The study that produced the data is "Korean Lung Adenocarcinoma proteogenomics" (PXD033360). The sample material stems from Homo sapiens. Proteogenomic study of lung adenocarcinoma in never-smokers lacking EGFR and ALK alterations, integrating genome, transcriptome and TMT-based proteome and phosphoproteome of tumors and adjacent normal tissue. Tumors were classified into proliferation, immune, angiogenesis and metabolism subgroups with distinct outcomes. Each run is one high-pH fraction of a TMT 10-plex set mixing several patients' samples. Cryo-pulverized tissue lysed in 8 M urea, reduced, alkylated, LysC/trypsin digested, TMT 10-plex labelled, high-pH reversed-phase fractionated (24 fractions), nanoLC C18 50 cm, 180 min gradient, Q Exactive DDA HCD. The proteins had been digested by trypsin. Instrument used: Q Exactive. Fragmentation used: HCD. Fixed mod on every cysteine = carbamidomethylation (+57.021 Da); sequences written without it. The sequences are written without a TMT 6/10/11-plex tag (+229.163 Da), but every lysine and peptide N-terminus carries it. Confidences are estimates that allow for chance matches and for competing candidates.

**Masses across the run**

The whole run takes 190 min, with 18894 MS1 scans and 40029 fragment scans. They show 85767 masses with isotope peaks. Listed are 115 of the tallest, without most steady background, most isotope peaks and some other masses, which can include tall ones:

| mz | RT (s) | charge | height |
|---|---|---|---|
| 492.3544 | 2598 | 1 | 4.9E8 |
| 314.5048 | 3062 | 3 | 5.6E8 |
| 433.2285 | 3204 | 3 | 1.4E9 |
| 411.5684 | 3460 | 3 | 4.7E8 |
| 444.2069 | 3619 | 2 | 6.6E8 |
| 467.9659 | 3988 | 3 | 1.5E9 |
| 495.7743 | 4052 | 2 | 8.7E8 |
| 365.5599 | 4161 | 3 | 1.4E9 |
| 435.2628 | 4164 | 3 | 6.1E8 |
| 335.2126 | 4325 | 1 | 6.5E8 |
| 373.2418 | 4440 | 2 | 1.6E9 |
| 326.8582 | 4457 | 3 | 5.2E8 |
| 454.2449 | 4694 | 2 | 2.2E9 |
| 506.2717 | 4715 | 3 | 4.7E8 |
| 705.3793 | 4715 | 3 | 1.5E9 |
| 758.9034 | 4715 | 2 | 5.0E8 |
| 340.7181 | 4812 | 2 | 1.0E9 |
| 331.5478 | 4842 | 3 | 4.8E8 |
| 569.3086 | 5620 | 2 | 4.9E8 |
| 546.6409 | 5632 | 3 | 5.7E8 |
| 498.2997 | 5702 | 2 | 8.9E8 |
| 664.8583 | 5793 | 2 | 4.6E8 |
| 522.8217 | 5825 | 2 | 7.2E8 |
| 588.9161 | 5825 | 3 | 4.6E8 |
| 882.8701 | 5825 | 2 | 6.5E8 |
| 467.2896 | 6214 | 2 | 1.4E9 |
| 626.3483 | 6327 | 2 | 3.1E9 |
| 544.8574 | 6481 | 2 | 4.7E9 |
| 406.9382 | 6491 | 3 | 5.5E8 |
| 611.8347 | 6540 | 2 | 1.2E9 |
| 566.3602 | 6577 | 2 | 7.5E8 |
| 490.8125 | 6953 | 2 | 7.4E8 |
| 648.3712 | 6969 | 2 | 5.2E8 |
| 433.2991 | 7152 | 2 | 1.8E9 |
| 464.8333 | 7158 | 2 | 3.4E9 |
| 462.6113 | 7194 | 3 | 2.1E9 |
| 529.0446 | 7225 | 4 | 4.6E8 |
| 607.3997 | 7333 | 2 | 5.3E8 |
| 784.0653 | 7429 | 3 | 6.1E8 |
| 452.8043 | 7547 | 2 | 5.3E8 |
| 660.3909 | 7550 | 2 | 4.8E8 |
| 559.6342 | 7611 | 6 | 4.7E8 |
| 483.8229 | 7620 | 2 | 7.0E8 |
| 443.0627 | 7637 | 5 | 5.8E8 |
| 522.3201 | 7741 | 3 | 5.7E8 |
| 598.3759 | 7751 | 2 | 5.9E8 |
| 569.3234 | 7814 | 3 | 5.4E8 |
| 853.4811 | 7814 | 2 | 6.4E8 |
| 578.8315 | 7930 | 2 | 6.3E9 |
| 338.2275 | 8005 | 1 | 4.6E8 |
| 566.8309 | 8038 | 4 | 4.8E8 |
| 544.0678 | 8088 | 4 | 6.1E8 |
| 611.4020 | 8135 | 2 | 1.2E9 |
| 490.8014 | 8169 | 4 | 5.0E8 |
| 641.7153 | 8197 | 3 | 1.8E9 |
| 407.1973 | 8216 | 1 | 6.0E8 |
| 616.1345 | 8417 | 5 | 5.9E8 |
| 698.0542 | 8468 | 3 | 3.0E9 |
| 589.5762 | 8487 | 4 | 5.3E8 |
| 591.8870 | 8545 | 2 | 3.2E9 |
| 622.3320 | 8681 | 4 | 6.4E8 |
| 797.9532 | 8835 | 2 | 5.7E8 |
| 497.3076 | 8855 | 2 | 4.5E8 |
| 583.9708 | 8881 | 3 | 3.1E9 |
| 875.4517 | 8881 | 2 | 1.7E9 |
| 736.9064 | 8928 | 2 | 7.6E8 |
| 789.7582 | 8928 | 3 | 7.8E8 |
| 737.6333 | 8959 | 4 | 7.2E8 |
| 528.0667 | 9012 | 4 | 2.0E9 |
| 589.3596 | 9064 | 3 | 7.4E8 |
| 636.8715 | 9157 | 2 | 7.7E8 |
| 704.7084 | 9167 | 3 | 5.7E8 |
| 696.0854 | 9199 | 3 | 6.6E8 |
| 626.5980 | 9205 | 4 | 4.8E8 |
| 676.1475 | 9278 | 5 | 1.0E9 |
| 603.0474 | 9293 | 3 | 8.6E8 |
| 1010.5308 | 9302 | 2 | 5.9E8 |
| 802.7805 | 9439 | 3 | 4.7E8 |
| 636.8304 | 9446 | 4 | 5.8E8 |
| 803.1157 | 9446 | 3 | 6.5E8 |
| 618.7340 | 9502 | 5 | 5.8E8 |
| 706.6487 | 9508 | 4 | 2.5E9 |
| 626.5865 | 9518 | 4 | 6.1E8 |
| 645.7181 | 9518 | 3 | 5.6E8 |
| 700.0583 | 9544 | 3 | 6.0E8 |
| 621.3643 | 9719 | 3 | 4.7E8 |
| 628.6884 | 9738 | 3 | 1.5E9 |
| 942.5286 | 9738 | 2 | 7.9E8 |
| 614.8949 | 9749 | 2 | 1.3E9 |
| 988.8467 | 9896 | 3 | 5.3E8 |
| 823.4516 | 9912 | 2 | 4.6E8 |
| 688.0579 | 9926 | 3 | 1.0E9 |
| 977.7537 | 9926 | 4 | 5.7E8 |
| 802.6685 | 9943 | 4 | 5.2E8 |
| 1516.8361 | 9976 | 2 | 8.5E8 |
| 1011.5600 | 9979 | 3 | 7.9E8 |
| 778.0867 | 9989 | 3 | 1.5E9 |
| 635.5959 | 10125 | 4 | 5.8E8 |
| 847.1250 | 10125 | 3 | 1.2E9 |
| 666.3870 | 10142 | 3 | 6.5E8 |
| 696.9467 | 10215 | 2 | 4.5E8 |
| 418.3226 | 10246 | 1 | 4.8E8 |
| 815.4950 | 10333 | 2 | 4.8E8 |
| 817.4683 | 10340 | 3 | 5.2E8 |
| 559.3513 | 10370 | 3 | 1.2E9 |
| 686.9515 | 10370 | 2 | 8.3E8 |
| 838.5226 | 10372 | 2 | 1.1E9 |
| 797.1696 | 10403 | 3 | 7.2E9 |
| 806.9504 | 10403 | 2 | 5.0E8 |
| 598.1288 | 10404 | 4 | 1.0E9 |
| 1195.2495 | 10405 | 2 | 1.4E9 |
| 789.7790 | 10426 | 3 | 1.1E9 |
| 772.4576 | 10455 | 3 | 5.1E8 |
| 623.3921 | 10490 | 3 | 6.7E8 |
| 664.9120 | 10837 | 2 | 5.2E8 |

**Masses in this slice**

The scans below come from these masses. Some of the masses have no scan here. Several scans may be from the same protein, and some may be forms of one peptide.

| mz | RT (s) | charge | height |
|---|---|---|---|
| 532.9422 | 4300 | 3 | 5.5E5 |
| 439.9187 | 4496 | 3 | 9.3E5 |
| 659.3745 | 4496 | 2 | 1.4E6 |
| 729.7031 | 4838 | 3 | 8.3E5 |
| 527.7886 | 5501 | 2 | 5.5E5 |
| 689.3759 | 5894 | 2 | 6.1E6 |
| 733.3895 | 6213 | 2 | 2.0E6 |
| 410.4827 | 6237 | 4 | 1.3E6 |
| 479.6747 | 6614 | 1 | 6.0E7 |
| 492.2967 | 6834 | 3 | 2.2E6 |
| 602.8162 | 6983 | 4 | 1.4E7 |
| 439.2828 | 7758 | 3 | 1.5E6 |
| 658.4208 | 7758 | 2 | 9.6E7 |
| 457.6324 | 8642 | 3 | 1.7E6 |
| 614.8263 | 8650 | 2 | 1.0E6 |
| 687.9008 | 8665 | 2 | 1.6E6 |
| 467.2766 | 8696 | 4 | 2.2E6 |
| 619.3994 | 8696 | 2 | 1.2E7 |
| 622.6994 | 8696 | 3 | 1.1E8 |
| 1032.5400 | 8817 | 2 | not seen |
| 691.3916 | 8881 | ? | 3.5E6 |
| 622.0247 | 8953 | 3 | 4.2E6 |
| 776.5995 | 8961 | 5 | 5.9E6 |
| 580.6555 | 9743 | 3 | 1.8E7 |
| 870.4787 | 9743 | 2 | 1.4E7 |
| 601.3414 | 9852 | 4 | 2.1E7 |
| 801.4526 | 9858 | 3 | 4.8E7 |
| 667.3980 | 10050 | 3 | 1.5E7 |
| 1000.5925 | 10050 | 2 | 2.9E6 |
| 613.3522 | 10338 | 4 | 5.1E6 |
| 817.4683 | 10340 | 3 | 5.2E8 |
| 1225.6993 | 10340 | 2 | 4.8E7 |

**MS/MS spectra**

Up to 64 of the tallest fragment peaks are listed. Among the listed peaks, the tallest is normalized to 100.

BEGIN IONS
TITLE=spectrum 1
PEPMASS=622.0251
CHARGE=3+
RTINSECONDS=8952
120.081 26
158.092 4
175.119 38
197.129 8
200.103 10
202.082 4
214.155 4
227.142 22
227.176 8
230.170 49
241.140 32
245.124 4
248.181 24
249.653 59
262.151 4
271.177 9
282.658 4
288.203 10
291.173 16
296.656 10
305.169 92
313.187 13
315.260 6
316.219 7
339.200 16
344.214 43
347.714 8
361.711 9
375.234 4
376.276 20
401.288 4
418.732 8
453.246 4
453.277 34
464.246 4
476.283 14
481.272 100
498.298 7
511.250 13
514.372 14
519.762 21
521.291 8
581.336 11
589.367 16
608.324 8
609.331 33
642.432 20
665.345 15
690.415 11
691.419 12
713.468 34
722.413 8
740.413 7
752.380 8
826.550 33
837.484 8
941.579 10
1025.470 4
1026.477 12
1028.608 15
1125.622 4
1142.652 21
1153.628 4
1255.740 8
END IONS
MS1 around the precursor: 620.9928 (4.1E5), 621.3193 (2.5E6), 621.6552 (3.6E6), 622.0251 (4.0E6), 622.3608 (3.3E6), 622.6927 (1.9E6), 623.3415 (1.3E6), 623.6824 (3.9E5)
Sequence: NHQINSDLAQLLLR
Confidence: 0.99
From: Gamma-tubulin complex component 4 (TUBGCP4, Q9UGJ1)
Fragment matches: y(1)-NH3 at 158.092 | y(1) at 175.119 | internal AQ at 200.103 | internal NS at 202.082 | internal LL at 227.176 | whole tag at 230.170 | b(2)²⁺ at 241.140 | y(2)-NH3 at 271.177 | y(2) at 288.203 | b(3)-NH3²⁺ at 296.656 | b(3)²⁺ at 305.169 | internal LAQ at 313.187 | a(1) at 316.219 | b(1) at 344.214 | b(4)²⁺ at 361.711 | y(3) at 401.288 | b(5)²⁺ at 418.732 | b(6)-H2O²⁺ at 453.246 | a(2) at 453.277 | b(2)-NH3 at 464.246 | b(2) at 481.272 | b(7)-NH3²⁺ at 511.250 | y(4) at 514.372 | b(7)²⁺ at 519.762 | a(3) at 581.336 | b(3) at 609.331 | y(5) at 642.432 | y(6) at 713.468 | b(4) at 722.413 | y(7) at 826.550 | y(8) at 941.579 | y(9) at 1028.608 | y(10)-NH3 at 1125.622 | y(10) at 1142.652 | y(11) at 1255.740

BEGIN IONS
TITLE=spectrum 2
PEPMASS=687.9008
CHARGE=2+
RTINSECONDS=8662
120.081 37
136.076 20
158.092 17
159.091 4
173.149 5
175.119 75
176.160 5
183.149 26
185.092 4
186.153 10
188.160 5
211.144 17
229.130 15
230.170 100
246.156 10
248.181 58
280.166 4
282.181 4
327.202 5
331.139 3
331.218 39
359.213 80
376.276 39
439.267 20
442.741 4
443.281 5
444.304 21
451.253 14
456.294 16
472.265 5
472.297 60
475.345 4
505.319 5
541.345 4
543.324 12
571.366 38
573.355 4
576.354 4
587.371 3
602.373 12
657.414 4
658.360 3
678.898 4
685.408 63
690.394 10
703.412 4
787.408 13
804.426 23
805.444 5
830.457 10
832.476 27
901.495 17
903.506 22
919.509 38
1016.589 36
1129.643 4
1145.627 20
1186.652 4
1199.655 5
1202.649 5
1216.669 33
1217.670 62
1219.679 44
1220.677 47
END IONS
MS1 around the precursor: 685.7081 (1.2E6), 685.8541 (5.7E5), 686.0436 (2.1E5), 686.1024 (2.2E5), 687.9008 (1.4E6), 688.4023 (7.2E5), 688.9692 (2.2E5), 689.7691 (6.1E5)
Sequence: EIVNFSPIAR
Confidence: 0.99
From: Mitogen-activated protein kinase 13 (MAPK13, O15264)
Fragment matches: F immonium at 120.081 | y(1)-NH3 at 158.092 | y(1) at 175.119 | internal PI-CO at 183.149 | internal SP at 185.092 | internal PI at 211.144 | y(2)-NH3 at 229.130 | whole tag at 230.170 | y(2) at 246.156 | internal PIA at 282.181 | internal IVN at 327.202 | a(1) at 331.218 | b(1) at 359.213 | y(4)-NH3 at 439.267 | a(2) at 444.304 | y(4) at 456.294 | b(2) at 472.297 | y(5) at 543.324 | b(3) at 571.366 | a(4) at 657.414 | precursor-H2O²⁺ at 678.898 | b(4) at 685.408 | y(6) at 690.394 | y(7)-NH3 at 787.408 | b(5) at 832.476 | b(6)-H2O at 901.495 | y(8) at 903.506 | b(6) at 919.509 | y(9) at 1016.589 | b(8) at 1129.643

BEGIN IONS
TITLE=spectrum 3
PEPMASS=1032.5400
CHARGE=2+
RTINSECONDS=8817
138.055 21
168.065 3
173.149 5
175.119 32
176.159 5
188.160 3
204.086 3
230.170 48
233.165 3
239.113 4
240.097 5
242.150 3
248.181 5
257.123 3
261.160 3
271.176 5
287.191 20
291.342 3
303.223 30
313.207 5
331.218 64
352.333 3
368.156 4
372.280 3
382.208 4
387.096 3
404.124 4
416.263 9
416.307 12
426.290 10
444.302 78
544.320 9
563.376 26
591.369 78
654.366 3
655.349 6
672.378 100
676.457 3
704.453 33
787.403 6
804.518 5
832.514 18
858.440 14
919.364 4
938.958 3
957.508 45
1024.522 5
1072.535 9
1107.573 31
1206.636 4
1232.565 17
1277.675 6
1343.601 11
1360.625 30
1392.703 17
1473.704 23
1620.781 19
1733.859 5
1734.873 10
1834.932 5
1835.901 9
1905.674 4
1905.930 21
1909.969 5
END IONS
Sequence: TLFIQCDVADQQQLR
Confidence: 0.99
From: 15-hydroxyprostaglandin dehydrogenase [NAD(+)] (HPGD, P15428)
Fragment matches: y(1) at 175.119 | whole tag at 230.170 | internal LF-CO at 233.165 | internal IQ at 242.150 | internal QQ at 257.123 | internal LF at 261.160 | y(2)-NH3 at 271.176 | a(1) at 303.223 | b(1) at 331.218 | internal QCD at 404.124 | y(3) at 416.263 | a(2) at 416.307 | b(2)-H2O at 426.290 | b(2) at 444.302 | y(4) at 544.320 | a(3) at 563.376 | b(3) at 591.369 | y(5)-NH3 at 655.349 | y(5) at 672.378 | a(4) at 676.457 | b(4) at 704.453 | y(6) at 787.403 | a(5) at 804.518 | b(5) at 832.514 | y(7) at 858.440 | y(8) at 957.508 | y(9) at 1072.535 | b(7) at 1107.573 | b(8) at 1206.636 | y(10) at 1232.565 | b(9) at 1277.675 | y(11)-NH3 at 1343.601 | y(11) at 1360.625 | b(10) at 1392.703 | y(12) at 1473.704 | y(13) at 1620.781 | y(14) at 1733.859 | y(14) 13C at 1734.873

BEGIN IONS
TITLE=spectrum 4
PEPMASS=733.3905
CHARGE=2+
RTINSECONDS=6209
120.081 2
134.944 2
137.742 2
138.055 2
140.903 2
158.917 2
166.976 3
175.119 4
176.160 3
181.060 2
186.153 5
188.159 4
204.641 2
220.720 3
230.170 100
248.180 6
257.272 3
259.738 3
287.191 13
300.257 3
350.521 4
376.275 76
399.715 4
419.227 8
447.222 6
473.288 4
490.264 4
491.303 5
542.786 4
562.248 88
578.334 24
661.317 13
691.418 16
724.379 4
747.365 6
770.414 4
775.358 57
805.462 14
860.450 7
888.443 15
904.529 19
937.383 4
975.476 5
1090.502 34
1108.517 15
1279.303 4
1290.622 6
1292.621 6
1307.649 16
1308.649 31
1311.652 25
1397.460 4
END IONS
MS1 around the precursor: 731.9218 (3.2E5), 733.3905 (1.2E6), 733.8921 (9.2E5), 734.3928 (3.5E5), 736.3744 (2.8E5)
Sequence: GCDVNLSDK
Confidence: 0.99
From: Protein TANC1 (TANC1, Q9C0D5)
Fragment matches: whole tag at 230.170 | b(1) at 287.191 | y(1) at 376.275 | a(2) at 419.227 | b(2) at 447.222 | y(2)-H2O at 473.288 | y(2) at 491.303 | b(3) at 562.248 | y(3) at 578.334 | b(4) at 661.317 | y(4) at 691.418 | precursor-H2O²⁺ at 724.379 | a(5) at 747.365 | b(5) at 775.358 | y(5) at 805.462 | a(6) at 860.450 | b(6) at 888.443 | y(6) at 904.529 | b(7) at 975.476 | b(8) at 1090.502

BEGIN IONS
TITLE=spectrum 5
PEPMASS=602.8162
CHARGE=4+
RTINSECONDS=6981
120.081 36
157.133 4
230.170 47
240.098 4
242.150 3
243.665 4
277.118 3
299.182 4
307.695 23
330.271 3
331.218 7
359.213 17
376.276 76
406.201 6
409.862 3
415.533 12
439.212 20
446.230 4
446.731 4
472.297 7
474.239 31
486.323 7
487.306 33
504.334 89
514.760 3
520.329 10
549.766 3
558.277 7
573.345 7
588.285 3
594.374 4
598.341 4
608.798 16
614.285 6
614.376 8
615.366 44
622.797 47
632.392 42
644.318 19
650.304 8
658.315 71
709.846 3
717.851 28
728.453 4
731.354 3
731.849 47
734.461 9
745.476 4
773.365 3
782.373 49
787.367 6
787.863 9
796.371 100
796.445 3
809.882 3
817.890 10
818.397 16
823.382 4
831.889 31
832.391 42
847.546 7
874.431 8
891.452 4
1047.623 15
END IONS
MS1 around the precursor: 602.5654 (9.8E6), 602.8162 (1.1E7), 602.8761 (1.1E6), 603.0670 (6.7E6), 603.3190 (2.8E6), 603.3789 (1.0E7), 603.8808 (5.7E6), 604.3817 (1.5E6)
Sequence: EDGGFRHSEAFEALQQK selected as M+1
Confidence: 0.99
From: Cytoskeleton-associated protein 4 (CKAP4, Q07065)
Fragment matches: F immonium at 120.081 | whole tag at 230.170 | internal LQ at 242.150 | internal FE at 277.118 | a(1) at 331.218 | b(1) at 359.213 | y(1) at 376.276 | b(9)³⁺ at 415.533 | b(10)³⁺ at 439.212 | b(6)²⁺ at 446.230 | b(6)²⁺ 13C at 446.731 | b(2) at 474.239 | y(2)-H2O at 486.323 | y(2)-NH3 at 487.306 | y(2) at 504.334 | b(7)²⁺ at 514.760 | b(8)-NH3²⁺ at 549.766 | b(8)²⁺ at 558.277 | b(4) at 588.285 | b(9)-NH3²⁺ at 614.285 | y(3)-NH3 at 615.366 | b(9)²⁺ at 622.797 | y(3) at 632.392 | b(10)²⁺ at 658.315 | y(4)-NH3 at 728.453 | b(11)²⁺ at 731.849 | y(4) at 745.476 | b(12)-H2O²⁺ at 787.367 | b(12)-NH3²⁺ at 787.863 | b(12)²⁺ at 796.371 | b(13)-NH3²⁺ at 823.382 | b(13)²⁺ at 831.889 | b(13)²⁺ 13C at 832.391 | b(6)-NH3 at 874.431 | b(6) at 891.452

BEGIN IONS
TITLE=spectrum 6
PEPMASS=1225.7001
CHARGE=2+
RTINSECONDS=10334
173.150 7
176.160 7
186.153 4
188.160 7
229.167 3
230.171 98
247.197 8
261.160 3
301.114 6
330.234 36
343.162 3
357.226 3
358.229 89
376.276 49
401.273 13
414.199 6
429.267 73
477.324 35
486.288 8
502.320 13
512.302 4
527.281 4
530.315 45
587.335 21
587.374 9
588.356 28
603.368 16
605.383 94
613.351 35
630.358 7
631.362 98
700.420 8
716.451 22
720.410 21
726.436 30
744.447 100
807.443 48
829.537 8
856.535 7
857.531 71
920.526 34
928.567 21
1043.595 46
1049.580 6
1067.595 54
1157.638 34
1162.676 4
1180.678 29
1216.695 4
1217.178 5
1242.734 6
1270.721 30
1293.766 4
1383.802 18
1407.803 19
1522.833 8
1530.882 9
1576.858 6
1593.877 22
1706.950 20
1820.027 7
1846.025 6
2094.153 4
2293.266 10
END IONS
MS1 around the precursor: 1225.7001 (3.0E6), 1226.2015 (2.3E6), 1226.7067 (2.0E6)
Sequence: QATTIIADNIIFLSDQTK
Confidence: 0.99
From: Single-stranded DNA-binding protein, mitochondrial (SSBP1, Q04837)
Fragment matches: whole tag at 230.171 | internal IF at 261.160 | internal ADN at 301.114 | a(1) at 330.234 | internal DNI at 343.162 | b(1) at 358.229 | y(1) at 376.276 | a(2) at 401.273 | internal IADN at 414.199 | b(2) at 429.267 | y(2) at 477.324 | a(3) at 502.320 | b(3)-H2O at 512.302 | b(3) at 530.315 | y(3)-H2O at 587.374 | y(3)-NH3 at 588.356 | a(4) at 603.368 | y(3) at 605.383 | b(4)-H2O at 613.351 | b(4) at 631.362 | a(5) at 716.451 | y(4) at 720.410 | b(5)-H2O at 726.436 | b(5) at 744.447 | y(5) at 807.443 | a(6) at 829.537 | b(6) at 857.531 | y(6) at 920.526 | b(7) at 928.567 | b(8) at 1043.595 | y(7)-H2O at 1049.580 | y(7) at 1067.595 | b(9) at 1157.638 | y(8)-H2O at 1162.676 | y(8) at 1180.678 | precursor-H2O²⁺ at 1216.695 | precursor-NH3²⁺ at 1217.178 | a(10) at 1242.734 | b(10) at 1270.721 | y(9) at 1293.766 | b(11) at 1383.802 | y(10) at 1407.803 | y(11) at 1522.833 | b(12) at 1530.882 | y(12)-NH3 at 1576.858 | y(12) at 1593.877 | y(13) at 1706.950 | y(14) at 1820.027 | b(15) at 1846.025

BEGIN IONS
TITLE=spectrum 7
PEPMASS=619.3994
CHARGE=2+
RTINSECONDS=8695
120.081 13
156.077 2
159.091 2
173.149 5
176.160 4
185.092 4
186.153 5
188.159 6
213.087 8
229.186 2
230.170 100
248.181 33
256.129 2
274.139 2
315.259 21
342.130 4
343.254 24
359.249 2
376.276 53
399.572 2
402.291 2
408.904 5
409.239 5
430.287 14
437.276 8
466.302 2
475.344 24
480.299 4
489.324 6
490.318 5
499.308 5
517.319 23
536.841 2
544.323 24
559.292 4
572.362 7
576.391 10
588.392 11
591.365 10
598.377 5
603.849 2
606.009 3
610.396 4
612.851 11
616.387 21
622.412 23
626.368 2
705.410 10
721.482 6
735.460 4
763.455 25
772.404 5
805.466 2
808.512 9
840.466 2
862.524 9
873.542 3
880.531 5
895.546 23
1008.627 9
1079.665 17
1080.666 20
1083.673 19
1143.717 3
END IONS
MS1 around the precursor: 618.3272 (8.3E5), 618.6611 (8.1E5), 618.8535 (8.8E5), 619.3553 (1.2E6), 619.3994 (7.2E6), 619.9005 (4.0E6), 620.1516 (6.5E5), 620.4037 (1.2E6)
Sequence: LSSVFVK
Confidence: 0.99
From: Isoform 2 of Microtubule-actin cross-linking factor 1, isoforms 1/2/3/4/5 (MACF1, Q9UPN3-2) (or a close relative)
Fragment matches: F immonium at 120.081 | whole tag at 230.170 | internal SSV-H2O at 256.129 | internal SSV at 274.139 | a(1) at 315.259 | b(1) at 343.254 | y(1)-NH3 at 359.249 | y(1) at 376.276 | a(2) at 402.291 | b(2) at 430.287 | y(2) at 475.344 | a(3) at 489.324 | b(3)-H2O at 499.308 | b(3) at 517.319 | a(4) at 588.392 | b(4)-H2O at 598.377 | precursor-H2O²⁺ at 610.396 | b(4) at 616.387 | y(3) at 622.412 | y(4) at 721.482 | a(5) at 735.460 | b(5) at 763.455 | y(5) at 808.512 | b(6) at 862.524 | y(6) at 895.546

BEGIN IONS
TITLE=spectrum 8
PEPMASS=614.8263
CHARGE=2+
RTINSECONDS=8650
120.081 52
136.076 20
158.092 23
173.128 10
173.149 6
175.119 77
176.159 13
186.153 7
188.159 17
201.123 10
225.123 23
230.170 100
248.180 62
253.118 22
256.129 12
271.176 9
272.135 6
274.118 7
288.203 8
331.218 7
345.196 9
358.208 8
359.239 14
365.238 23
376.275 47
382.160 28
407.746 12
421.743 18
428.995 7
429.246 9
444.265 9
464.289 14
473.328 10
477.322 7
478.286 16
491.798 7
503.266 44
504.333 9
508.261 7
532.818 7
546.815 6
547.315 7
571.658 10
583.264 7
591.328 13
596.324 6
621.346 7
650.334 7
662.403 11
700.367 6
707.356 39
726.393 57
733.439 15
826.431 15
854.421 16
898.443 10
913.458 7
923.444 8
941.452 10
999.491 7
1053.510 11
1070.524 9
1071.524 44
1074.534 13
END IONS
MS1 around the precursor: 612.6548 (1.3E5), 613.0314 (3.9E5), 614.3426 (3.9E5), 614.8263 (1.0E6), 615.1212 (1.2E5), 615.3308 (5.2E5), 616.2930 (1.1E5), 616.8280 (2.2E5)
Sequence: TGDFGFSLR
Confidence: 0.90
From: Unconventional myosin-XVIIIa (MYO18A, Q92614)
Fragment matches: F immonium at 120.081 | y(1)-NH3 at 158.092 | y(1) at 175.119 | whole tag at 230.170 | y(2)-NH3 at 271.176 | y(2) at 288.203 | b(1) at 331.218 | y(3)-NH3 at 358.208 | b(3) at 503.266 | b(4) at 650.334 | b(5) at 707.356 | y(6) at 726.393 | a(6) at 826.431 | b(6) at 854.421 | y(8) at 898.443 | a(7) at 913.458 | b(7)-H2O at 923.444 | b(7) at 941.452

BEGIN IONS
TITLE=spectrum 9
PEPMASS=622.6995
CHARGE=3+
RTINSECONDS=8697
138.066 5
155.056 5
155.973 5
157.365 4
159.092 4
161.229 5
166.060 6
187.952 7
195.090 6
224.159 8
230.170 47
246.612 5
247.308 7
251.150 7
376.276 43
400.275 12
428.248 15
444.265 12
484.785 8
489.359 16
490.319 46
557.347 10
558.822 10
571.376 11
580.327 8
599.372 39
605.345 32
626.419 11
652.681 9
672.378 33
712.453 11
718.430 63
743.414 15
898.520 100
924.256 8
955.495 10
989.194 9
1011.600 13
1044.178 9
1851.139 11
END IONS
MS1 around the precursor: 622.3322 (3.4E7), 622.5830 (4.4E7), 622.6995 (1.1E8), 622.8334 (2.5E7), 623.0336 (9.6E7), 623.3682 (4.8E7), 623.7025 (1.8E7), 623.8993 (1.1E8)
Sequence: LGAQLADLHLDNK
Confidence: 0.99
From: Ketosamine-3-kinase (FN3KRP, Q9HA64)
Fragment matches: whole tag at 230.170 | internal LH at 251.150 | y(1) at 376.276 | b(2) at 400.275 | y(5)²⁺ at 428.248 | y(6)²⁺ at 484.785 | y(2) at 490.319 | a(4) at 571.376 | b(4) at 599.372 | y(3) at 605.345 | b(5) at 712.453 | y(4) at 718.430 | b(7) at 898.520 | b(8) at 1011.600
Likely also present: VDIDAPDVDVHGPDWHLK/4 at m/z 622.33, with b(2) at 444.265 | y(2) at 489.359 | b(3) at 557.347 | y(3) at 626.419 | b(4) at 672.378 | b(5) at 743.414 | b(7) at 955.495

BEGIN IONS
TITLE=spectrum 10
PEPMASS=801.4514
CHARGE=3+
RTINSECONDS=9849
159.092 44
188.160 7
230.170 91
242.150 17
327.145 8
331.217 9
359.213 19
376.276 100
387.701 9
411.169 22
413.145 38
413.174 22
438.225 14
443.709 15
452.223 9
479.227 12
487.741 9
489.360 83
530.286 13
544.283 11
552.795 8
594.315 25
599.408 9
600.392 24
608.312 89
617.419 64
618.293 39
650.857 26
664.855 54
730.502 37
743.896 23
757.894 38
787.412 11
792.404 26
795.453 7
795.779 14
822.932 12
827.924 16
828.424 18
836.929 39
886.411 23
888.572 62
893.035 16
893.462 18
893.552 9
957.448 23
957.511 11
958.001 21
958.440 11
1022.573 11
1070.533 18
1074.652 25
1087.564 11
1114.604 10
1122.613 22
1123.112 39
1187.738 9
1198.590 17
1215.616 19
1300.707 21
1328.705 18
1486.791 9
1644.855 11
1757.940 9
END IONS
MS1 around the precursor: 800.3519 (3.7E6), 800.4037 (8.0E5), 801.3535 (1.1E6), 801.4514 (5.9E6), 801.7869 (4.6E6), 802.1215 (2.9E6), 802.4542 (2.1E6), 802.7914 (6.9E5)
Sequence: ESGDREALQLWSALQLK
Confidence: 0.99
From: Ketosamine-3-kinase (FN3KRP, Q9HA64)
Fragment matches: W immonium at 159.092 | whole tag at 230.170 | internal LQ at 242.150 | a(1) at 331.217 | b(1) at 359.213 | y(1) at 376.276 | b(5)²⁺ at 387.701 | b(6)-NH3²⁺ at 443.709 | b(6)²⁺ at 452.223 | b(7)-NH3²⁺ at 479.227 | b(7)²⁺ at 487.741 | y(2) at 489.360 | b(8)²⁺ at 544.283 | y(3)-H2O at 599.408 | y(3)-NH3 at 600.392 | b(9)²⁺ at 608.312 | y(3) at 617.419 | b(4) at 618.293 | b(10)²⁺ at 664.855 | y(4) at 730.502 | b(11)²⁺ at 757.894 | b(12)-H2O²⁺ at 792.404 | precursor-H2O³⁺ at 795.453 | precursor-NH3³⁺ at 795.779 | b(13)-H2O²⁺ at 827.924 | b(13)-H2O²⁺ 13C at 828.424 | b(13)²⁺ at 836.929 | b(6)-NH3 at 886.411 | y(6) at 888.572 | y(13)²⁺ at 893.035 | b(7)-NH3 at 957.448 | y(16)²⁺ at 1022.573 | b(8)-NH3 at 1070.533 | y(7) at 1074.652 | b(8) at 1087.564 | y(8) at 1187.738 | b(9)-NH3 at 1198.590 | b(9) at 1215.616 | a(10) at 1300.707 | b(10) at 1328.705

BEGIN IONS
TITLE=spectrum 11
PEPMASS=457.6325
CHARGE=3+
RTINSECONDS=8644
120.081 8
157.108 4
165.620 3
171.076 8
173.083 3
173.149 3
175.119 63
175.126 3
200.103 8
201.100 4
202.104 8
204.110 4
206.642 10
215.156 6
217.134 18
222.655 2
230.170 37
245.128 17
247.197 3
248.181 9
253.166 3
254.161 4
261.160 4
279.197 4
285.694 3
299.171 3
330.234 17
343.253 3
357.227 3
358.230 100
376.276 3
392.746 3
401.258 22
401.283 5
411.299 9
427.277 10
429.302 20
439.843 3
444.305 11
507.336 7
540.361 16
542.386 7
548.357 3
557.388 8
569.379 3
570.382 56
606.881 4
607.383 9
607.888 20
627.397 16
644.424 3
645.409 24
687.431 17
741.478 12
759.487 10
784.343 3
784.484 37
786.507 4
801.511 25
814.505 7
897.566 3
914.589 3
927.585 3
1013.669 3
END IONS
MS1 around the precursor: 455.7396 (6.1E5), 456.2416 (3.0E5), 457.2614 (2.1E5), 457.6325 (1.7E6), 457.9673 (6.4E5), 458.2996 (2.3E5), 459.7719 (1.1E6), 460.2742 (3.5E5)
Sequence: QVLPFLLRR
Confidence: 0.99
From: TATA-binding protein-associated factor 172 (BTAF1, O14981)
Fragment matches: F immonium at 120.081 | y(1)-H2O at 157.108 | y(1) at 175.119 | internal PF-CO at 217.134 | y(3)²⁺ at 222.655 | whole tag at 230.170 | internal PF at 245.128 | internal FL at 261.160 | y(4)²⁺ at 279.197 | a(1) at 330.234 | b(1) at 358.230 | y(6)-NH3²⁺ at 392.746 | y(6)²⁺ at 401.258 | y(3)-NH3 at 427.277 | a(2) at 429.302 | y(3) at 444.305 | y(8)²⁺ at 507.336 | y(4)-NH3 at 540.361 | a(3) at 542.386 | y(4) at 557.388 | b(3) at 570.382 | internal PFLLR at 627.397 | y(5)-NH3 at 687.431 | y(6)-NH3 at 784.484 | a(5) at 786.507 | y(6) at 801.511 | b(5) at 814.505 | y(7)-NH3 at 897.566 | y(7) at 914.589 | b(6) at 927.585 | y(8) at 1013.669

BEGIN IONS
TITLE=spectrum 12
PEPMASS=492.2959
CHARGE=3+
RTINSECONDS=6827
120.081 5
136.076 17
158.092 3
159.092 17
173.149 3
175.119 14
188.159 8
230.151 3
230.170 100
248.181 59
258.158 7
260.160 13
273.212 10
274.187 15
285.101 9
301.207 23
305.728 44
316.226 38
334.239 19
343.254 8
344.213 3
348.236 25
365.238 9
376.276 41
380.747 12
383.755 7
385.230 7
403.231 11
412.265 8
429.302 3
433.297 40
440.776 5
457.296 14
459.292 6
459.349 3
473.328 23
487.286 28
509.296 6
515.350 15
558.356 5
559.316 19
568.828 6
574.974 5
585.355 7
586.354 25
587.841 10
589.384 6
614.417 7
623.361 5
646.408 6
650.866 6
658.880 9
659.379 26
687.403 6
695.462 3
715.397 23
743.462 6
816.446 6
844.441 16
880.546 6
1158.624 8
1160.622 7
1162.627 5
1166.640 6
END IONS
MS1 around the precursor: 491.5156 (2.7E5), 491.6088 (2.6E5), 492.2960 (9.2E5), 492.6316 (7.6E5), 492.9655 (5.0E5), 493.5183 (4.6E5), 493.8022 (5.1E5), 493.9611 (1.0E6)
Sequence: AWVEEVRK
Confidence: 0.98
From: Nucleolar protein 10 (NOL10, Q9BSC4)
Fragment matches: W immonium at 159.092 | whole tag at 230.170 | a(1) at 273.212 | b(1) at 301.207 | y(3)²⁺ at 316.226 | y(1) at 376.276 | y(4)²⁺ at 380.747 | a(2) at 459.292 | b(2) at 487.286 | y(2)-NH3 at 515.350 | a(3) at 558.356 | b(3) at 586.354 | y(7)²⁺ at 587.841 | y(3)-NH3 at 614.417 | a(4) at 687.403 | b(4) at 715.397 | y(4)-NH3 at 743.462 | a(5) at 816.446 | b(5) at 844.441

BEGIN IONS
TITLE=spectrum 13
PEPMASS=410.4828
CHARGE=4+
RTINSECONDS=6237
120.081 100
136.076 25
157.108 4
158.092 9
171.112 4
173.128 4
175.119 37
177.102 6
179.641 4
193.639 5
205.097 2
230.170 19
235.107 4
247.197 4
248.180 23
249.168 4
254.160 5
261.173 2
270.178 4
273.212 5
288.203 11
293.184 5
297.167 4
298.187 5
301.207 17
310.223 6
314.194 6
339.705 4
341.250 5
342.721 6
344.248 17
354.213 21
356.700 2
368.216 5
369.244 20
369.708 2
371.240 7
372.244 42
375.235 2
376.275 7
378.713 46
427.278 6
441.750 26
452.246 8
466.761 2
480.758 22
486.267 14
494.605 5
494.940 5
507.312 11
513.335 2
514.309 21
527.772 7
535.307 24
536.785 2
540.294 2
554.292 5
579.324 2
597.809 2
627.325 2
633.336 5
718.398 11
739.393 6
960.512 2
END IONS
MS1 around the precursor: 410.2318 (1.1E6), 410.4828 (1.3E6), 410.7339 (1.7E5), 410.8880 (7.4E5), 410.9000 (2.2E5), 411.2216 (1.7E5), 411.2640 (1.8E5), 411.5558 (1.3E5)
Sequence: RPTGDFGFSLRR selected as M+1
Confidence: 0.99
From: Unconventional myosin-XVIIIa (MYO18A, Q92614)
Fragment matches: F immonium at 120.081 | y(1)-H2O at 157.108 | y(1)-NH3 at 158.092 | y(1) at 175.119 | internal FG-CO at 177.102 | b(1)²⁺ at 193.639 | internal FG at 205.097 | whole tag at 230.170 | internal FS at 235.107 | y(2)-NH3 at 314.194 | y(5)²⁺ at 339.705 | y(6)²⁺ at 368.216 | b(5)-H2O²⁺ at 369.708 | b(5)²⁺ at 378.713 | y(3)-NH3 at 427.278 | y(7)²⁺ at 441.750 | b(6)²⁺ at 452.246 | b(7)²⁺ at 480.758 | y(4)-NH3 at 514.309 | y(9)²⁺ at 527.772 | b(8)²⁺ at 554.292 | b(9)²⁺ at 597.809 | y(6)-NH3 at 718.398 | b(5)-NH3 at 739.393 | b(7) at 960.512

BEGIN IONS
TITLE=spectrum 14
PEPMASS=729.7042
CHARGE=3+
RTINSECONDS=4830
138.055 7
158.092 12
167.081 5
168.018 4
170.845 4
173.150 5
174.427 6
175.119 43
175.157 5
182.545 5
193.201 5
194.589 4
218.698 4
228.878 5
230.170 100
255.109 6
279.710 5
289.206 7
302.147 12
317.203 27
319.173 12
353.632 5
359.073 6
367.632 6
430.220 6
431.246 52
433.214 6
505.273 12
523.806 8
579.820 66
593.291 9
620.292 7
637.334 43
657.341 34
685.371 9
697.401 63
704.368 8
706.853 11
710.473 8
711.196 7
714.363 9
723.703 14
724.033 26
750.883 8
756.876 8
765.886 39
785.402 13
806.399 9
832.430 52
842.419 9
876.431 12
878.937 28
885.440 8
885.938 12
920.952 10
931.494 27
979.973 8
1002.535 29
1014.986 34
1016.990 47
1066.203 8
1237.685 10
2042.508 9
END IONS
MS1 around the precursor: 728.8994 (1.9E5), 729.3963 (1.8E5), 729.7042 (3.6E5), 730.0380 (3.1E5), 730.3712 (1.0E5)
Sequence: SNPEGAEDRAVGAQASVGSR
Confidence: 0.99
From: BRISC and BRCA1-A complex member 1 (BABAM1, Q9NWV8)
Fragment matches: y(1)-NH3 at 158.092 | y(1) at 175.119 | whole tag at 230.170 | a(1) at 289.206 | y(3)-NH3 at 302.147 | b(1) at 317.203 | y(3) at 319.173 | b(2) at 431.246 | y(5) at 505.273 | y(12)²⁺ at 579.820 | b(9)²⁺ at 593.291 | b(10)-NH3²⁺ at 620.292 | y(13)²⁺ at 637.334 | b(4) at 657.341 | y(7) at 704.368 | b(12)²⁺ at 706.853 | b(5) at 714.363 | precursor-H2O³⁺ at 723.703 | precursor-NH3³⁺ at 724.033 | y(16)-H2O²⁺ at 756.876 | y(16)²⁺ at 765.886 | b(6) at 785.402 | b(14)²⁺ at 806.399 | y(9) at 832.430 | b(16)-H2O²⁺ at 876.431 | y(18)²⁺ at 878.937 | b(16)²⁺ at 885.440 | b(16)²⁺ 13C at 885.938 | y(10) at 931.494 | y(11) at 1002.535

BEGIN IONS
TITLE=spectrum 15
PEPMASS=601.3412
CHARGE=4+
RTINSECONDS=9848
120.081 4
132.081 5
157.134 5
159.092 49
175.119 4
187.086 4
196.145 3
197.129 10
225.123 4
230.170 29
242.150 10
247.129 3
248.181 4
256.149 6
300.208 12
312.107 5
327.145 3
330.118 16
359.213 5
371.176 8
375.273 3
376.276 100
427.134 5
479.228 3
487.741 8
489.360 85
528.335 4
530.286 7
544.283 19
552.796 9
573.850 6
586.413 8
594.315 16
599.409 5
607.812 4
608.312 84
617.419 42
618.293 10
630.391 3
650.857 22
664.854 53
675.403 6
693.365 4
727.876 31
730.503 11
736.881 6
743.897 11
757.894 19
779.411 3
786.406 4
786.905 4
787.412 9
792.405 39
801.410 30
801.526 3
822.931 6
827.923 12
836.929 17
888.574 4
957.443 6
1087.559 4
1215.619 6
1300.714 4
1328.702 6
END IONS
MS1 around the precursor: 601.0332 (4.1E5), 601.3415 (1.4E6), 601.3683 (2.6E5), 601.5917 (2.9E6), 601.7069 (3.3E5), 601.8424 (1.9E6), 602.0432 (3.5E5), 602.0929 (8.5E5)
The same neutral mass as scan 10, at another charge and at about the same time. The peaks in common include scan 10's b(10)²⁺, b(11)²⁺, b(13)²⁺, y(1), y(2), y(3), y(4) and y(6).
Sequence: ESGDREALQLWSALQLK
Confidence: 0.99
From: Ketosamine-3-kinase (FN3KRP, Q9HA64)
Fragment matches: W immonium at 159.092 | whole tag at 230.170 | internal LQ at 242.150 | b(1) at 359.213 | y(1) at 376.276 | b(7)-NH3²⁺ at 479.228 | b(7)²⁺ at 487.741 | y(2) at 489.360 | b(8)²⁺ at 544.283 | y(3)-H2O at 599.409 | b(9)²⁺ at 608.312 | y(3) at 617.419 | b(4) at 618.293 | b(10)²⁺ at 664.854 | y(4) at 730.503 | b(11)²⁺ at 757.894 | b(12)-H2O²⁺ at 792.405 | b(12)²⁺ at 801.410 | b(13)-H2O²⁺ at 827.923 | b(13)²⁺ at 836.929 | y(6) at 888.574 | b(7)-NH3 at 957.443 | b(8) at 1087.559 | b(9) at 1215.619 | a(10) at 1300.714 | b(10) at 1328.702

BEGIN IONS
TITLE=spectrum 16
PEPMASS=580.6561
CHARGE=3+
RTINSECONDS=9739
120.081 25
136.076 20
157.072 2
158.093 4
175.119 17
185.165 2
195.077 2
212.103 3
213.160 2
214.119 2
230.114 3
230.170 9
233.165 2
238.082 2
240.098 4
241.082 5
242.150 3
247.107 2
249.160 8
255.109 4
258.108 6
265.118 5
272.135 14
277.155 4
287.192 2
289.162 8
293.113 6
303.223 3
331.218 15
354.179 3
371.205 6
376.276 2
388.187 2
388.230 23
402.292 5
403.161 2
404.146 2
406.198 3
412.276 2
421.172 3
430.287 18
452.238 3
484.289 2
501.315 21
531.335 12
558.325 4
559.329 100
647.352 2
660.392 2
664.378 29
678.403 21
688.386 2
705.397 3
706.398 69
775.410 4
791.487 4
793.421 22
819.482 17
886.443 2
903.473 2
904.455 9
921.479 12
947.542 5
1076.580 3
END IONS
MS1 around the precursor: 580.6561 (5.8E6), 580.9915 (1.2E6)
Sequence: TVEFLQEYIVNR
Confidence: 0.99
From: A-kinase anchor protein 8 (AKAP8, O43823)
Fragment matches: F immonium at 120.081 | Y immonium at 136.076 | y(1)-NH3 at 158.093 | y(1) at 175.119 | internal IV-CO at 185.165 | internal IV at 213.160 | internal VN at 214.119 | internal QE-CO at 230.114 | whole tag at 230.170 | internal QE-H2O at 240.098 | internal LQ at 242.150 | internal YI-CO at 249.160 | internal QE at 258.108 | internal EY-CO at 265.118 | y(2)-NH3 at 272.135 | internal YI at 277.155 | y(2) at 289.162 | internal EY at 293.113 | a(1) at 303.223 | b(1) at 331.218 | y(3)-NH3 at 371.205 | internal EYI-H2O at 388.187 | y(3) at 388.230 | a(2) at 402.292 | internal QEY-H2O at 403.161 | internal EYI at 406.198 | b(2)-H2O at 412.276 | internal QEY at 421.172 | b(2) at 430.287 | y(7)-H2O²⁺ at 452.238 | y(4)-NH3 at 484.289 | y(4) at 501.315 | a(3) at 531.335 | b(3) at 559.329 | y(5)-NH3 at 647.352 | y(5) at 664.378 | a(4) at 678.403 | b(4)-H2O at 688.386 | b(4) at 706.398 | y(6)-H2O at 775.410 | a(5) at 791.487 | y(6) at 793.421 | b(5) at 819.482 | y(7)-H2O at 903.473 | y(7)-NH3 at 904.455 | y(7) at 921.479 | b(6) at 947.542 | b(7) at 1076.580

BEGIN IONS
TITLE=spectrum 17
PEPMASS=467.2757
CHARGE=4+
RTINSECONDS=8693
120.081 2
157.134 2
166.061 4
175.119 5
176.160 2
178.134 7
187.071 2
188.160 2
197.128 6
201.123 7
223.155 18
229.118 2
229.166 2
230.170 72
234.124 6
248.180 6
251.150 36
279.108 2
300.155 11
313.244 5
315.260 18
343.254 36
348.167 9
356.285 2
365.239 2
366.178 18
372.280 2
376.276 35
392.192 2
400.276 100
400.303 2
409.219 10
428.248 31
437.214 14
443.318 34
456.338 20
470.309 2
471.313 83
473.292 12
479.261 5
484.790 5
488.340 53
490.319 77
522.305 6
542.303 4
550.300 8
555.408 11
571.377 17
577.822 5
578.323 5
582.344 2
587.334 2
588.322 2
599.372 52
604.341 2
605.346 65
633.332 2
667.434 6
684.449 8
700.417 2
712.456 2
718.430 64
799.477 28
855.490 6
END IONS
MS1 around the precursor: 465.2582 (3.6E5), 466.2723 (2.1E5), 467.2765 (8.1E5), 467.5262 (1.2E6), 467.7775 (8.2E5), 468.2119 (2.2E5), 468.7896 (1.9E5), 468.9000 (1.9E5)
Same neutral mass as scan 9, in a different charge state and at about the same time. Shared peaks include scan 9's b(4), b(5), y(1), y(2), y(3), y(4), y(5)²⁺ and y(6)²⁺.
Sequence: LGAQLADLHLDNK
Confidence: 0.99
From: Ketosamine-3-kinase (FN3KRP, Q9HA64)
Fragment matches: internal AD at 187.071 | internal DL-CO at 201.123 | internal LH-CO at 223.155 | internal DL at 229.118 | whole tag at 230.170 | internal LH at 251.150 | internal LAD at 300.155 | a(1) at 315.260 | b(1) at 343.254 | internal DLH at 366.178 | a(2) at 372.280 | y(1) at 376.276 | b(2) at 400.276 | y(5)²⁺ at 428.248 | internal ADLH at 437.214 | a(3) at 443.318 | b(3) at 471.313 | y(2)-NH3 at 473.292 | internal DLHL at 479.261 | y(6)²⁺ at 484.790 | y(2) at 490.319 | y(7)²⁺ at 542.303 | a(4) at 571.377 | y(8)²⁺ at 577.822 | y(8)²⁺ 13C at 578.323 | b(4)-NH3 at 582.344 | y(3)-H2O at 587.334 | y(3)-NH3 at 588.322 | b(4) at 599.372 | y(3) at 605.346 | y(4)-H2O at 700.417 | b(5) at 712.456 | y(4) at 718.430 | y(5) at 855.490

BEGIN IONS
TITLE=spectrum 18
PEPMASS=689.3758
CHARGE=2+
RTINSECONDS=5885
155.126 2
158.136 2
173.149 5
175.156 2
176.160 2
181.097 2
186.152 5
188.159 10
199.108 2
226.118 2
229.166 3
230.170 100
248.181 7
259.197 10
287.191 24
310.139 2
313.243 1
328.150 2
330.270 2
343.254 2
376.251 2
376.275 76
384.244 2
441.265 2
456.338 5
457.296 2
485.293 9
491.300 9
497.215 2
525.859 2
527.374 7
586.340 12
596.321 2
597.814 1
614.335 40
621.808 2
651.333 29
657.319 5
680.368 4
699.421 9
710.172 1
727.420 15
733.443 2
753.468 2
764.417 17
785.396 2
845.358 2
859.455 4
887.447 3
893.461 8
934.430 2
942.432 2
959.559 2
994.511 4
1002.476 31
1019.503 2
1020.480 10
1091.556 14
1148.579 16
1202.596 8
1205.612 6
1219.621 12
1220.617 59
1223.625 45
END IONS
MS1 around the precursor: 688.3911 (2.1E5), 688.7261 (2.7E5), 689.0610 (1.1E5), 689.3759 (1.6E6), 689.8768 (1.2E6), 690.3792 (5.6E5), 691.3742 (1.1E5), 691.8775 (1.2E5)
Sequence: GPTEICDK
Confidence: 0.99
From: UPF0729 protein C18orf32 (C18orf32, Q8TCD1)
Fragment matches: internal PT-H2O at 181.097 | internal PT at 199.108 | whole tag at 230.170 | a(1) at 259.197 | b(1) at 287.191 | internal PTE-H2O at 310.139 | internal PTE at 328.150 | y(1) at 376.275 | b(2) at 384.244 | a(3) at 457.296 | b(3) at 485.293 | y(2) at 491.300 | a(4) at 586.340 | b(4)-H2O at 596.321 | b(4) at 614.335 | y(3) at 651.333 | precursor-H2O²⁺ at 680.368 | a(5) at 699.421 | b(5) at 727.420 | y(4) at 764.417 | a(6) at 859.455 | b(6) at 887.447 | y(5) at 893.461 | y(6) at 994.511 | b(7) at 1002.476 | y(7) at 1091.556

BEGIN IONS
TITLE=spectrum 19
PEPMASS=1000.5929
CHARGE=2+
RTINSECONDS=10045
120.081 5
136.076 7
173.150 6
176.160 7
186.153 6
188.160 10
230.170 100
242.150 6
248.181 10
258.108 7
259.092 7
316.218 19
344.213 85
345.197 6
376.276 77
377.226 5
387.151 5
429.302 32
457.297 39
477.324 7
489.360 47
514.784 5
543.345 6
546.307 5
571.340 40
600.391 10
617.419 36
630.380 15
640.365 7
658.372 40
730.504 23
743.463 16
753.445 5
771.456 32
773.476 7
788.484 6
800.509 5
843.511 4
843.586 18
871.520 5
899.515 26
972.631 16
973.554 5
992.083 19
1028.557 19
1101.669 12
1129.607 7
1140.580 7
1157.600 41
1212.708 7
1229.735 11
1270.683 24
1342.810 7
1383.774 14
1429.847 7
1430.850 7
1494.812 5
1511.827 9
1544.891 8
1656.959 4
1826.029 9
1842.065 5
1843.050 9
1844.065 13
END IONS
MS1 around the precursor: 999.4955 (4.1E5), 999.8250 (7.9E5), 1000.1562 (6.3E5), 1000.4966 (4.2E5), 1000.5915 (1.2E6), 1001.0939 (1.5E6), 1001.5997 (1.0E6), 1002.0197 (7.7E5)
Sequence: NINSLQEELLQLK
Confidence: 0.99
From: GRIP and coiled-coil domain-containing protein 2 (GCC2, Q8IWJ2)
Fragment matches: whole tag at 230.170 | internal LQ at 242.150 | internal QE at 258.108 | internal EE at 259.092 | a(1) at 316.218 | b(1) at 344.213 | y(1) at 376.276 | internal QEE at 387.151 | a(2) at 429.302 | b(2) at 457.297 | y(2) at 489.360 | a(3) at 543.345 | b(3) at 571.340 | y(3)-NH3 at 600.391 | y(3) at 617.419 | a(4) at 630.380 | b(4)-H2O at 640.365 | b(4) at 658.372 | y(4) at 730.504 | a(5) at 743.463 | b(5)-H2O at 753.445 | b(5) at 771.456 | y(5) at 843.586 | a(6) at 871.520 | b(6) at 899.515 | y(6) at 972.631 | precursor-NH3²⁺ at 992.083 | b(7) at 1028.557 | y(7) at 1101.669 | a(8) at 1129.607 | b(8)-NH3 at 1140.580 | b(8) at 1157.600 | y(8)-NH3 at 1212.708 | y(8) at 1229.735 | b(9) at 1270.683 | y(9) at 1342.810 | b(10) at 1383.774 | y(10) at 1429.847 | y(10) 13C at 1430.850 | b(11)-NH3 at 1494.812 | b(11) at 1511.827 | y(12) at 1656.959

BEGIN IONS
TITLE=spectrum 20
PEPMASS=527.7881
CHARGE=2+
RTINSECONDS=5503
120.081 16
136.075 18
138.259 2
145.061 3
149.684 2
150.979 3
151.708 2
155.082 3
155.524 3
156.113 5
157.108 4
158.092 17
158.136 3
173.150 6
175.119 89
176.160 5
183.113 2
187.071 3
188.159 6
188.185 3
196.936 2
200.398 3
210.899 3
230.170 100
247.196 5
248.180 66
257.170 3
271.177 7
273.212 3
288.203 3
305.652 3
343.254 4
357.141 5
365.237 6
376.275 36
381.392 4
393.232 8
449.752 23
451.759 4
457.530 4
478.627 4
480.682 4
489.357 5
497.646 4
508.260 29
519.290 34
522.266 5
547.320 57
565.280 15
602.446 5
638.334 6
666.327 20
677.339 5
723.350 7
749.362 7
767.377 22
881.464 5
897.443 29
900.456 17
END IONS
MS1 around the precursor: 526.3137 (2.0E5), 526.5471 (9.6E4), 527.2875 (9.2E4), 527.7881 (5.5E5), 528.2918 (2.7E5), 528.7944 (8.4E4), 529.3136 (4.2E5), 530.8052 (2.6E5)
Sequence: YDGTTLR
Confidence: 0.98
From: Dedicator of cytokinesis protein 1 (DOCK1, Q14185)
Fragment matches: Y immonium at 136.075 | y(1)-H2O at 157.108 | y(1)-NH3 at 158.092 | y(1) at 175.119 | whole tag at 230.170 | y(2)-NH3 at 271.177 | y(2) at 288.203 | a(1) at 365.237 | b(1) at 393.232 | b(2) at 508.260 | y(5) at 547.320 | b(3) at 565.280 | a(4) at 638.334 | b(4) at 666.327 | b(5)-H2O at 749.362 | b(5) at 767.377

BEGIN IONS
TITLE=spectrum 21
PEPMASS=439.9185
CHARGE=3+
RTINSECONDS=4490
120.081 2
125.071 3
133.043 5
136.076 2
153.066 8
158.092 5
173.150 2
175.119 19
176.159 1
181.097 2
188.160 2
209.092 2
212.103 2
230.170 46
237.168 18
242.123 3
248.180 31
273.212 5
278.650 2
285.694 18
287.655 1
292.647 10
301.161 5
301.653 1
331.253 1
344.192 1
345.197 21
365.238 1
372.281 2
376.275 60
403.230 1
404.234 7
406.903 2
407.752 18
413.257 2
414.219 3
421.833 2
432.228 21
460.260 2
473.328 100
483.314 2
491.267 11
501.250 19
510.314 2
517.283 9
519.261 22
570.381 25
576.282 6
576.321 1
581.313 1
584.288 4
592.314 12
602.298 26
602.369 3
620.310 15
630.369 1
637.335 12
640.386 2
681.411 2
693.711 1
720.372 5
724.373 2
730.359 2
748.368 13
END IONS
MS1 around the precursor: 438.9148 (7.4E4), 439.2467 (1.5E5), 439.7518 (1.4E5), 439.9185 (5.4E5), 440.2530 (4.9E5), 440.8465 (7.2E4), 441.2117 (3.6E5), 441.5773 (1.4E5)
Sequence: DSSTQPPK
Confidence: 0.99
From: Zinc finger CCCH domain-containing protein 18 (ZC3H18, Q86VM9)
Fragment matches: whole tag at 230.170 | y(2)²⁺ at 237.168 | y(3)²⁺ at 285.694 | b(1) at 345.197 | y(1) at 376.275 | a(2) at 404.234 | b(2)-H2O at 414.219 | b(2) at 432.228 | y(2) at 473.328 | a(3) at 491.267 | b(3)-H2O at 501.250 | b(3) at 519.261 | y(3) at 570.381 | a(4) at 592.314 | b(4)-H2O at 602.298 | b(4) at 620.310 | y(4)-NH3 at 681.411 | a(5) at 720.372 | b(5)-H2O at 730.359 | b(5) at 748.368

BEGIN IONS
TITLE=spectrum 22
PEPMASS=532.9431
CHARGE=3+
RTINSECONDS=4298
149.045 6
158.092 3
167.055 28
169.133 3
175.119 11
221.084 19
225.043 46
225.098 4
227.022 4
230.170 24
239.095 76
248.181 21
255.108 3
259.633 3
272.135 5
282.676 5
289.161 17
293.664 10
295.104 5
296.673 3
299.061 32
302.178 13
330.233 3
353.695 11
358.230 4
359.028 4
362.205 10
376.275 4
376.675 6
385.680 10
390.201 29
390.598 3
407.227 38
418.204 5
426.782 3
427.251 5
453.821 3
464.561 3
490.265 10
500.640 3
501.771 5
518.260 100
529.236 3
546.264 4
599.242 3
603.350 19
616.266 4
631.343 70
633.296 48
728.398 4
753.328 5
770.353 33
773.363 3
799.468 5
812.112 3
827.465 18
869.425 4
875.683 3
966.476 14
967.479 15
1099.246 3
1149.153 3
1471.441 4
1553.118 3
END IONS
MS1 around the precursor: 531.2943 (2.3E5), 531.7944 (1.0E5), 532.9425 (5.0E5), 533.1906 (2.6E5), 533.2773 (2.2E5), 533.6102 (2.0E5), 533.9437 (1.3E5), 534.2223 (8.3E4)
Sequence: CQIPVHSQENR
Confidence: 0.99
From: Protein TANC1 (TANC1, Q9C0D5)
Fragment matches: y(1)-NH3 at 158.092 | y(1) at 175.119 | internal HS at 225.098 | whole tag at 230.170 | y(2)-NH3 at 272.135 | y(2) at 289.161 | a(1) at 362.205 | y(6)-H2O²⁺ at 376.675 | y(6)²⁺ at 385.680 | b(1) at 390.201 | y(3) at 418.204 | a(2) at 490.265 | b(2) at 518.260 | y(4)-NH3 at 529.236 | y(4) at 546.264 | a(3) at 603.350 | y(5)-NH3 at 616.266 | b(3) at 631.343 | y(5) at 633.296 | b(4) at 728.398 | y(6)-NH3 at 753.328 | y(6) at 770.353 | a(5) at 799.468 | b(5) at 827.465 | y(7) at 869.425 | y(8) at 966.476 | y(8) 13C at 967.479

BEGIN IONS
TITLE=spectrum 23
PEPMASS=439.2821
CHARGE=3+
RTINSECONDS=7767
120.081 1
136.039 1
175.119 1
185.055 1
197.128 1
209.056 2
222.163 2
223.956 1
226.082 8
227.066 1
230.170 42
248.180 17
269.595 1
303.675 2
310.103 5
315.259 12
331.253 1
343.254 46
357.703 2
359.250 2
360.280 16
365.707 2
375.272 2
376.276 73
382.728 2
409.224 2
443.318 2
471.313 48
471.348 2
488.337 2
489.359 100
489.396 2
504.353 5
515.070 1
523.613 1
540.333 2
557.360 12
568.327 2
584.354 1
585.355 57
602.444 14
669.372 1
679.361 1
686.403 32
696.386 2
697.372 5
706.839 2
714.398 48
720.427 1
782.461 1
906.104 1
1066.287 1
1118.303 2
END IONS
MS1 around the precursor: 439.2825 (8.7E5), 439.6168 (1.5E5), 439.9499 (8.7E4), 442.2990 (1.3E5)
Sequence: LQNEILK
Confidence: 0.99
From: Cytoskeleton-associated protein 4 (CKAP4, Q07065)
Fragment matches: whole tag at 230.170 | a(1) at 315.259 | b(1) at 343.254 | y(1)-NH3 at 359.250 | y(1) at 376.276 | a(2) at 443.318 | b(2) at 471.313 | y(2)-H2O at 471.348 | y(2) at 489.359 | a(3) at 557.360 | b(3)-NH3 at 568.327 | b(3) at 585.355 | y(3) at 602.444 | a(4) at 686.403 | b(4)-H2O at 696.386 | b(4)-NH3 at 697.372 | b(4) at 714.398

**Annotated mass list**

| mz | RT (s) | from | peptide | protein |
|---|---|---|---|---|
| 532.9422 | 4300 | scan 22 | CQIPVHSQENR | TANC1 |
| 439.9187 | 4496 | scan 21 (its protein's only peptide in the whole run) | DSSTQPPK | ZC3H18 (rests on one peptide) |
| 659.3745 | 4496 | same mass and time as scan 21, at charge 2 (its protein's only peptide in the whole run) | DSSTQPPK | ZC3H18 (rests on one peptide) |
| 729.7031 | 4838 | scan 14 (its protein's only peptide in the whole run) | SNPEGAEDRAVGAQASVGSR | BABAM1 (rests on one peptide) |
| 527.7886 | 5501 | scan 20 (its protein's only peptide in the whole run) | YDGTTLR | DOCK1 (rests on one peptide) |
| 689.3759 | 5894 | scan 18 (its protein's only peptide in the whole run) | GPTEICDK | C18orf32 (rests on one peptide) |
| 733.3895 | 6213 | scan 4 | GCDVNLSDK | TANC1 |
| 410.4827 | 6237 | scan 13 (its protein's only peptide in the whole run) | RPTGDFGFSLRR selected as M+1 | MYO18A (rests on one peptide) |
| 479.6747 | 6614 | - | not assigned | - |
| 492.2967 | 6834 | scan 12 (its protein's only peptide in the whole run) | AWVEEVRK | NOL10 (rests on one peptide) |
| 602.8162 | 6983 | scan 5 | EDGGFRHSEAFEALQQK selected as M+1 | CKAP4 |
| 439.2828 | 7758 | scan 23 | LQNEILK | CKAP4 |
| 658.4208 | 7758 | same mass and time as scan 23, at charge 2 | LQNEILK | CKAP4 |
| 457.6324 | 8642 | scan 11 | QVLPFLLRR | BTAF1 |
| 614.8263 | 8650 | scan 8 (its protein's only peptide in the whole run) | TGDFGFSLR | MYO18A (rests on one peptide) |
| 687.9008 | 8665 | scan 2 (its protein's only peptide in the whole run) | EIVNFSPIAR | MAPK13 (rests on one peptide) |
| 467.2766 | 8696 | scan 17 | LGAQLADLHLDNK | FN3KRP |
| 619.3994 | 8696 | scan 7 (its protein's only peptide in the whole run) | LSSVFVK | MACF1 (or a close relative) (rests on one peptide) |
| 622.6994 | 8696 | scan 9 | LGAQLADLHLDNK | FN3KRP |
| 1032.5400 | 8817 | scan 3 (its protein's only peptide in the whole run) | TLFIQCDVADQQQLR | HPGD (rests on one peptide) |
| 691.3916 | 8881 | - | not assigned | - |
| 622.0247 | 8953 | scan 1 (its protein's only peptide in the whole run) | NHQINSDLAQLLLR | TUBGCP4 (rests on one peptide) |
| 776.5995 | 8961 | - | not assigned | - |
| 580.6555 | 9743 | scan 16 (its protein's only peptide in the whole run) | TVEFLQEYIVNR | AKAP8 (rests on one peptide) |
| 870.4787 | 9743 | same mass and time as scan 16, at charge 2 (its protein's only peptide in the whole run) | TVEFLQEYIVNR | AKAP8 (rests on one peptide) |
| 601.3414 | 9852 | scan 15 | ESGDREALQLWSALQLK | FN3KRP |
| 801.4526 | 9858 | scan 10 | ESGDREALQLWSALQLK | FN3KRP |
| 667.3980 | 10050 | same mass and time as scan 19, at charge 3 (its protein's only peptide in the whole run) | NINSLQEELLQLK | GCC2 (rests on one peptide) |
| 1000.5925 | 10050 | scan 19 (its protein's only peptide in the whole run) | NINSLQEELLQLK | GCC2 (rests on one peptide) |
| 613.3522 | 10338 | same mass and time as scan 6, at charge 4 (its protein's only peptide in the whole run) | QATTIIADNIIFLSDQTK | SSBP1 (rests on one peptide) |
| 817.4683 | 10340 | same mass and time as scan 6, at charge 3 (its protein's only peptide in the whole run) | QATTIIADNIIFLSDQTK | SSBP1 (rests on one peptide) |
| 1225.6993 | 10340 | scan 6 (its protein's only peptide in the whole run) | QATTIIADNIIFLSDQTK | SSBP1 (rests on one peptide) |

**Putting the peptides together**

- Scans 4 and 22: 2 peptides of Protein TANC1 (TANC1, Q9C0D5). These scans cover residues 1135-1143 and 1808-1818 of its 1861 residues.
- Scans 5 and 23: 2 peptides of Cytoskeleton-associated protein 4 (CKAP4, Q07065). These scans cover residues 207-213 and 389-405 of its 602 residues.
- Scans 8 and 13: 2 peptides of Unconventional myosin-XVIIIa (MYO18A, Q92614). These scans cover residues 226-237 of its 2054 residues.
- Scans 9, 10, 15 and 17: 2 peptides of Ketosamine-3-kinase (FN3KRP, Q9HA64). These scans cover residues 103-115 and 183-199 of its 309 residues.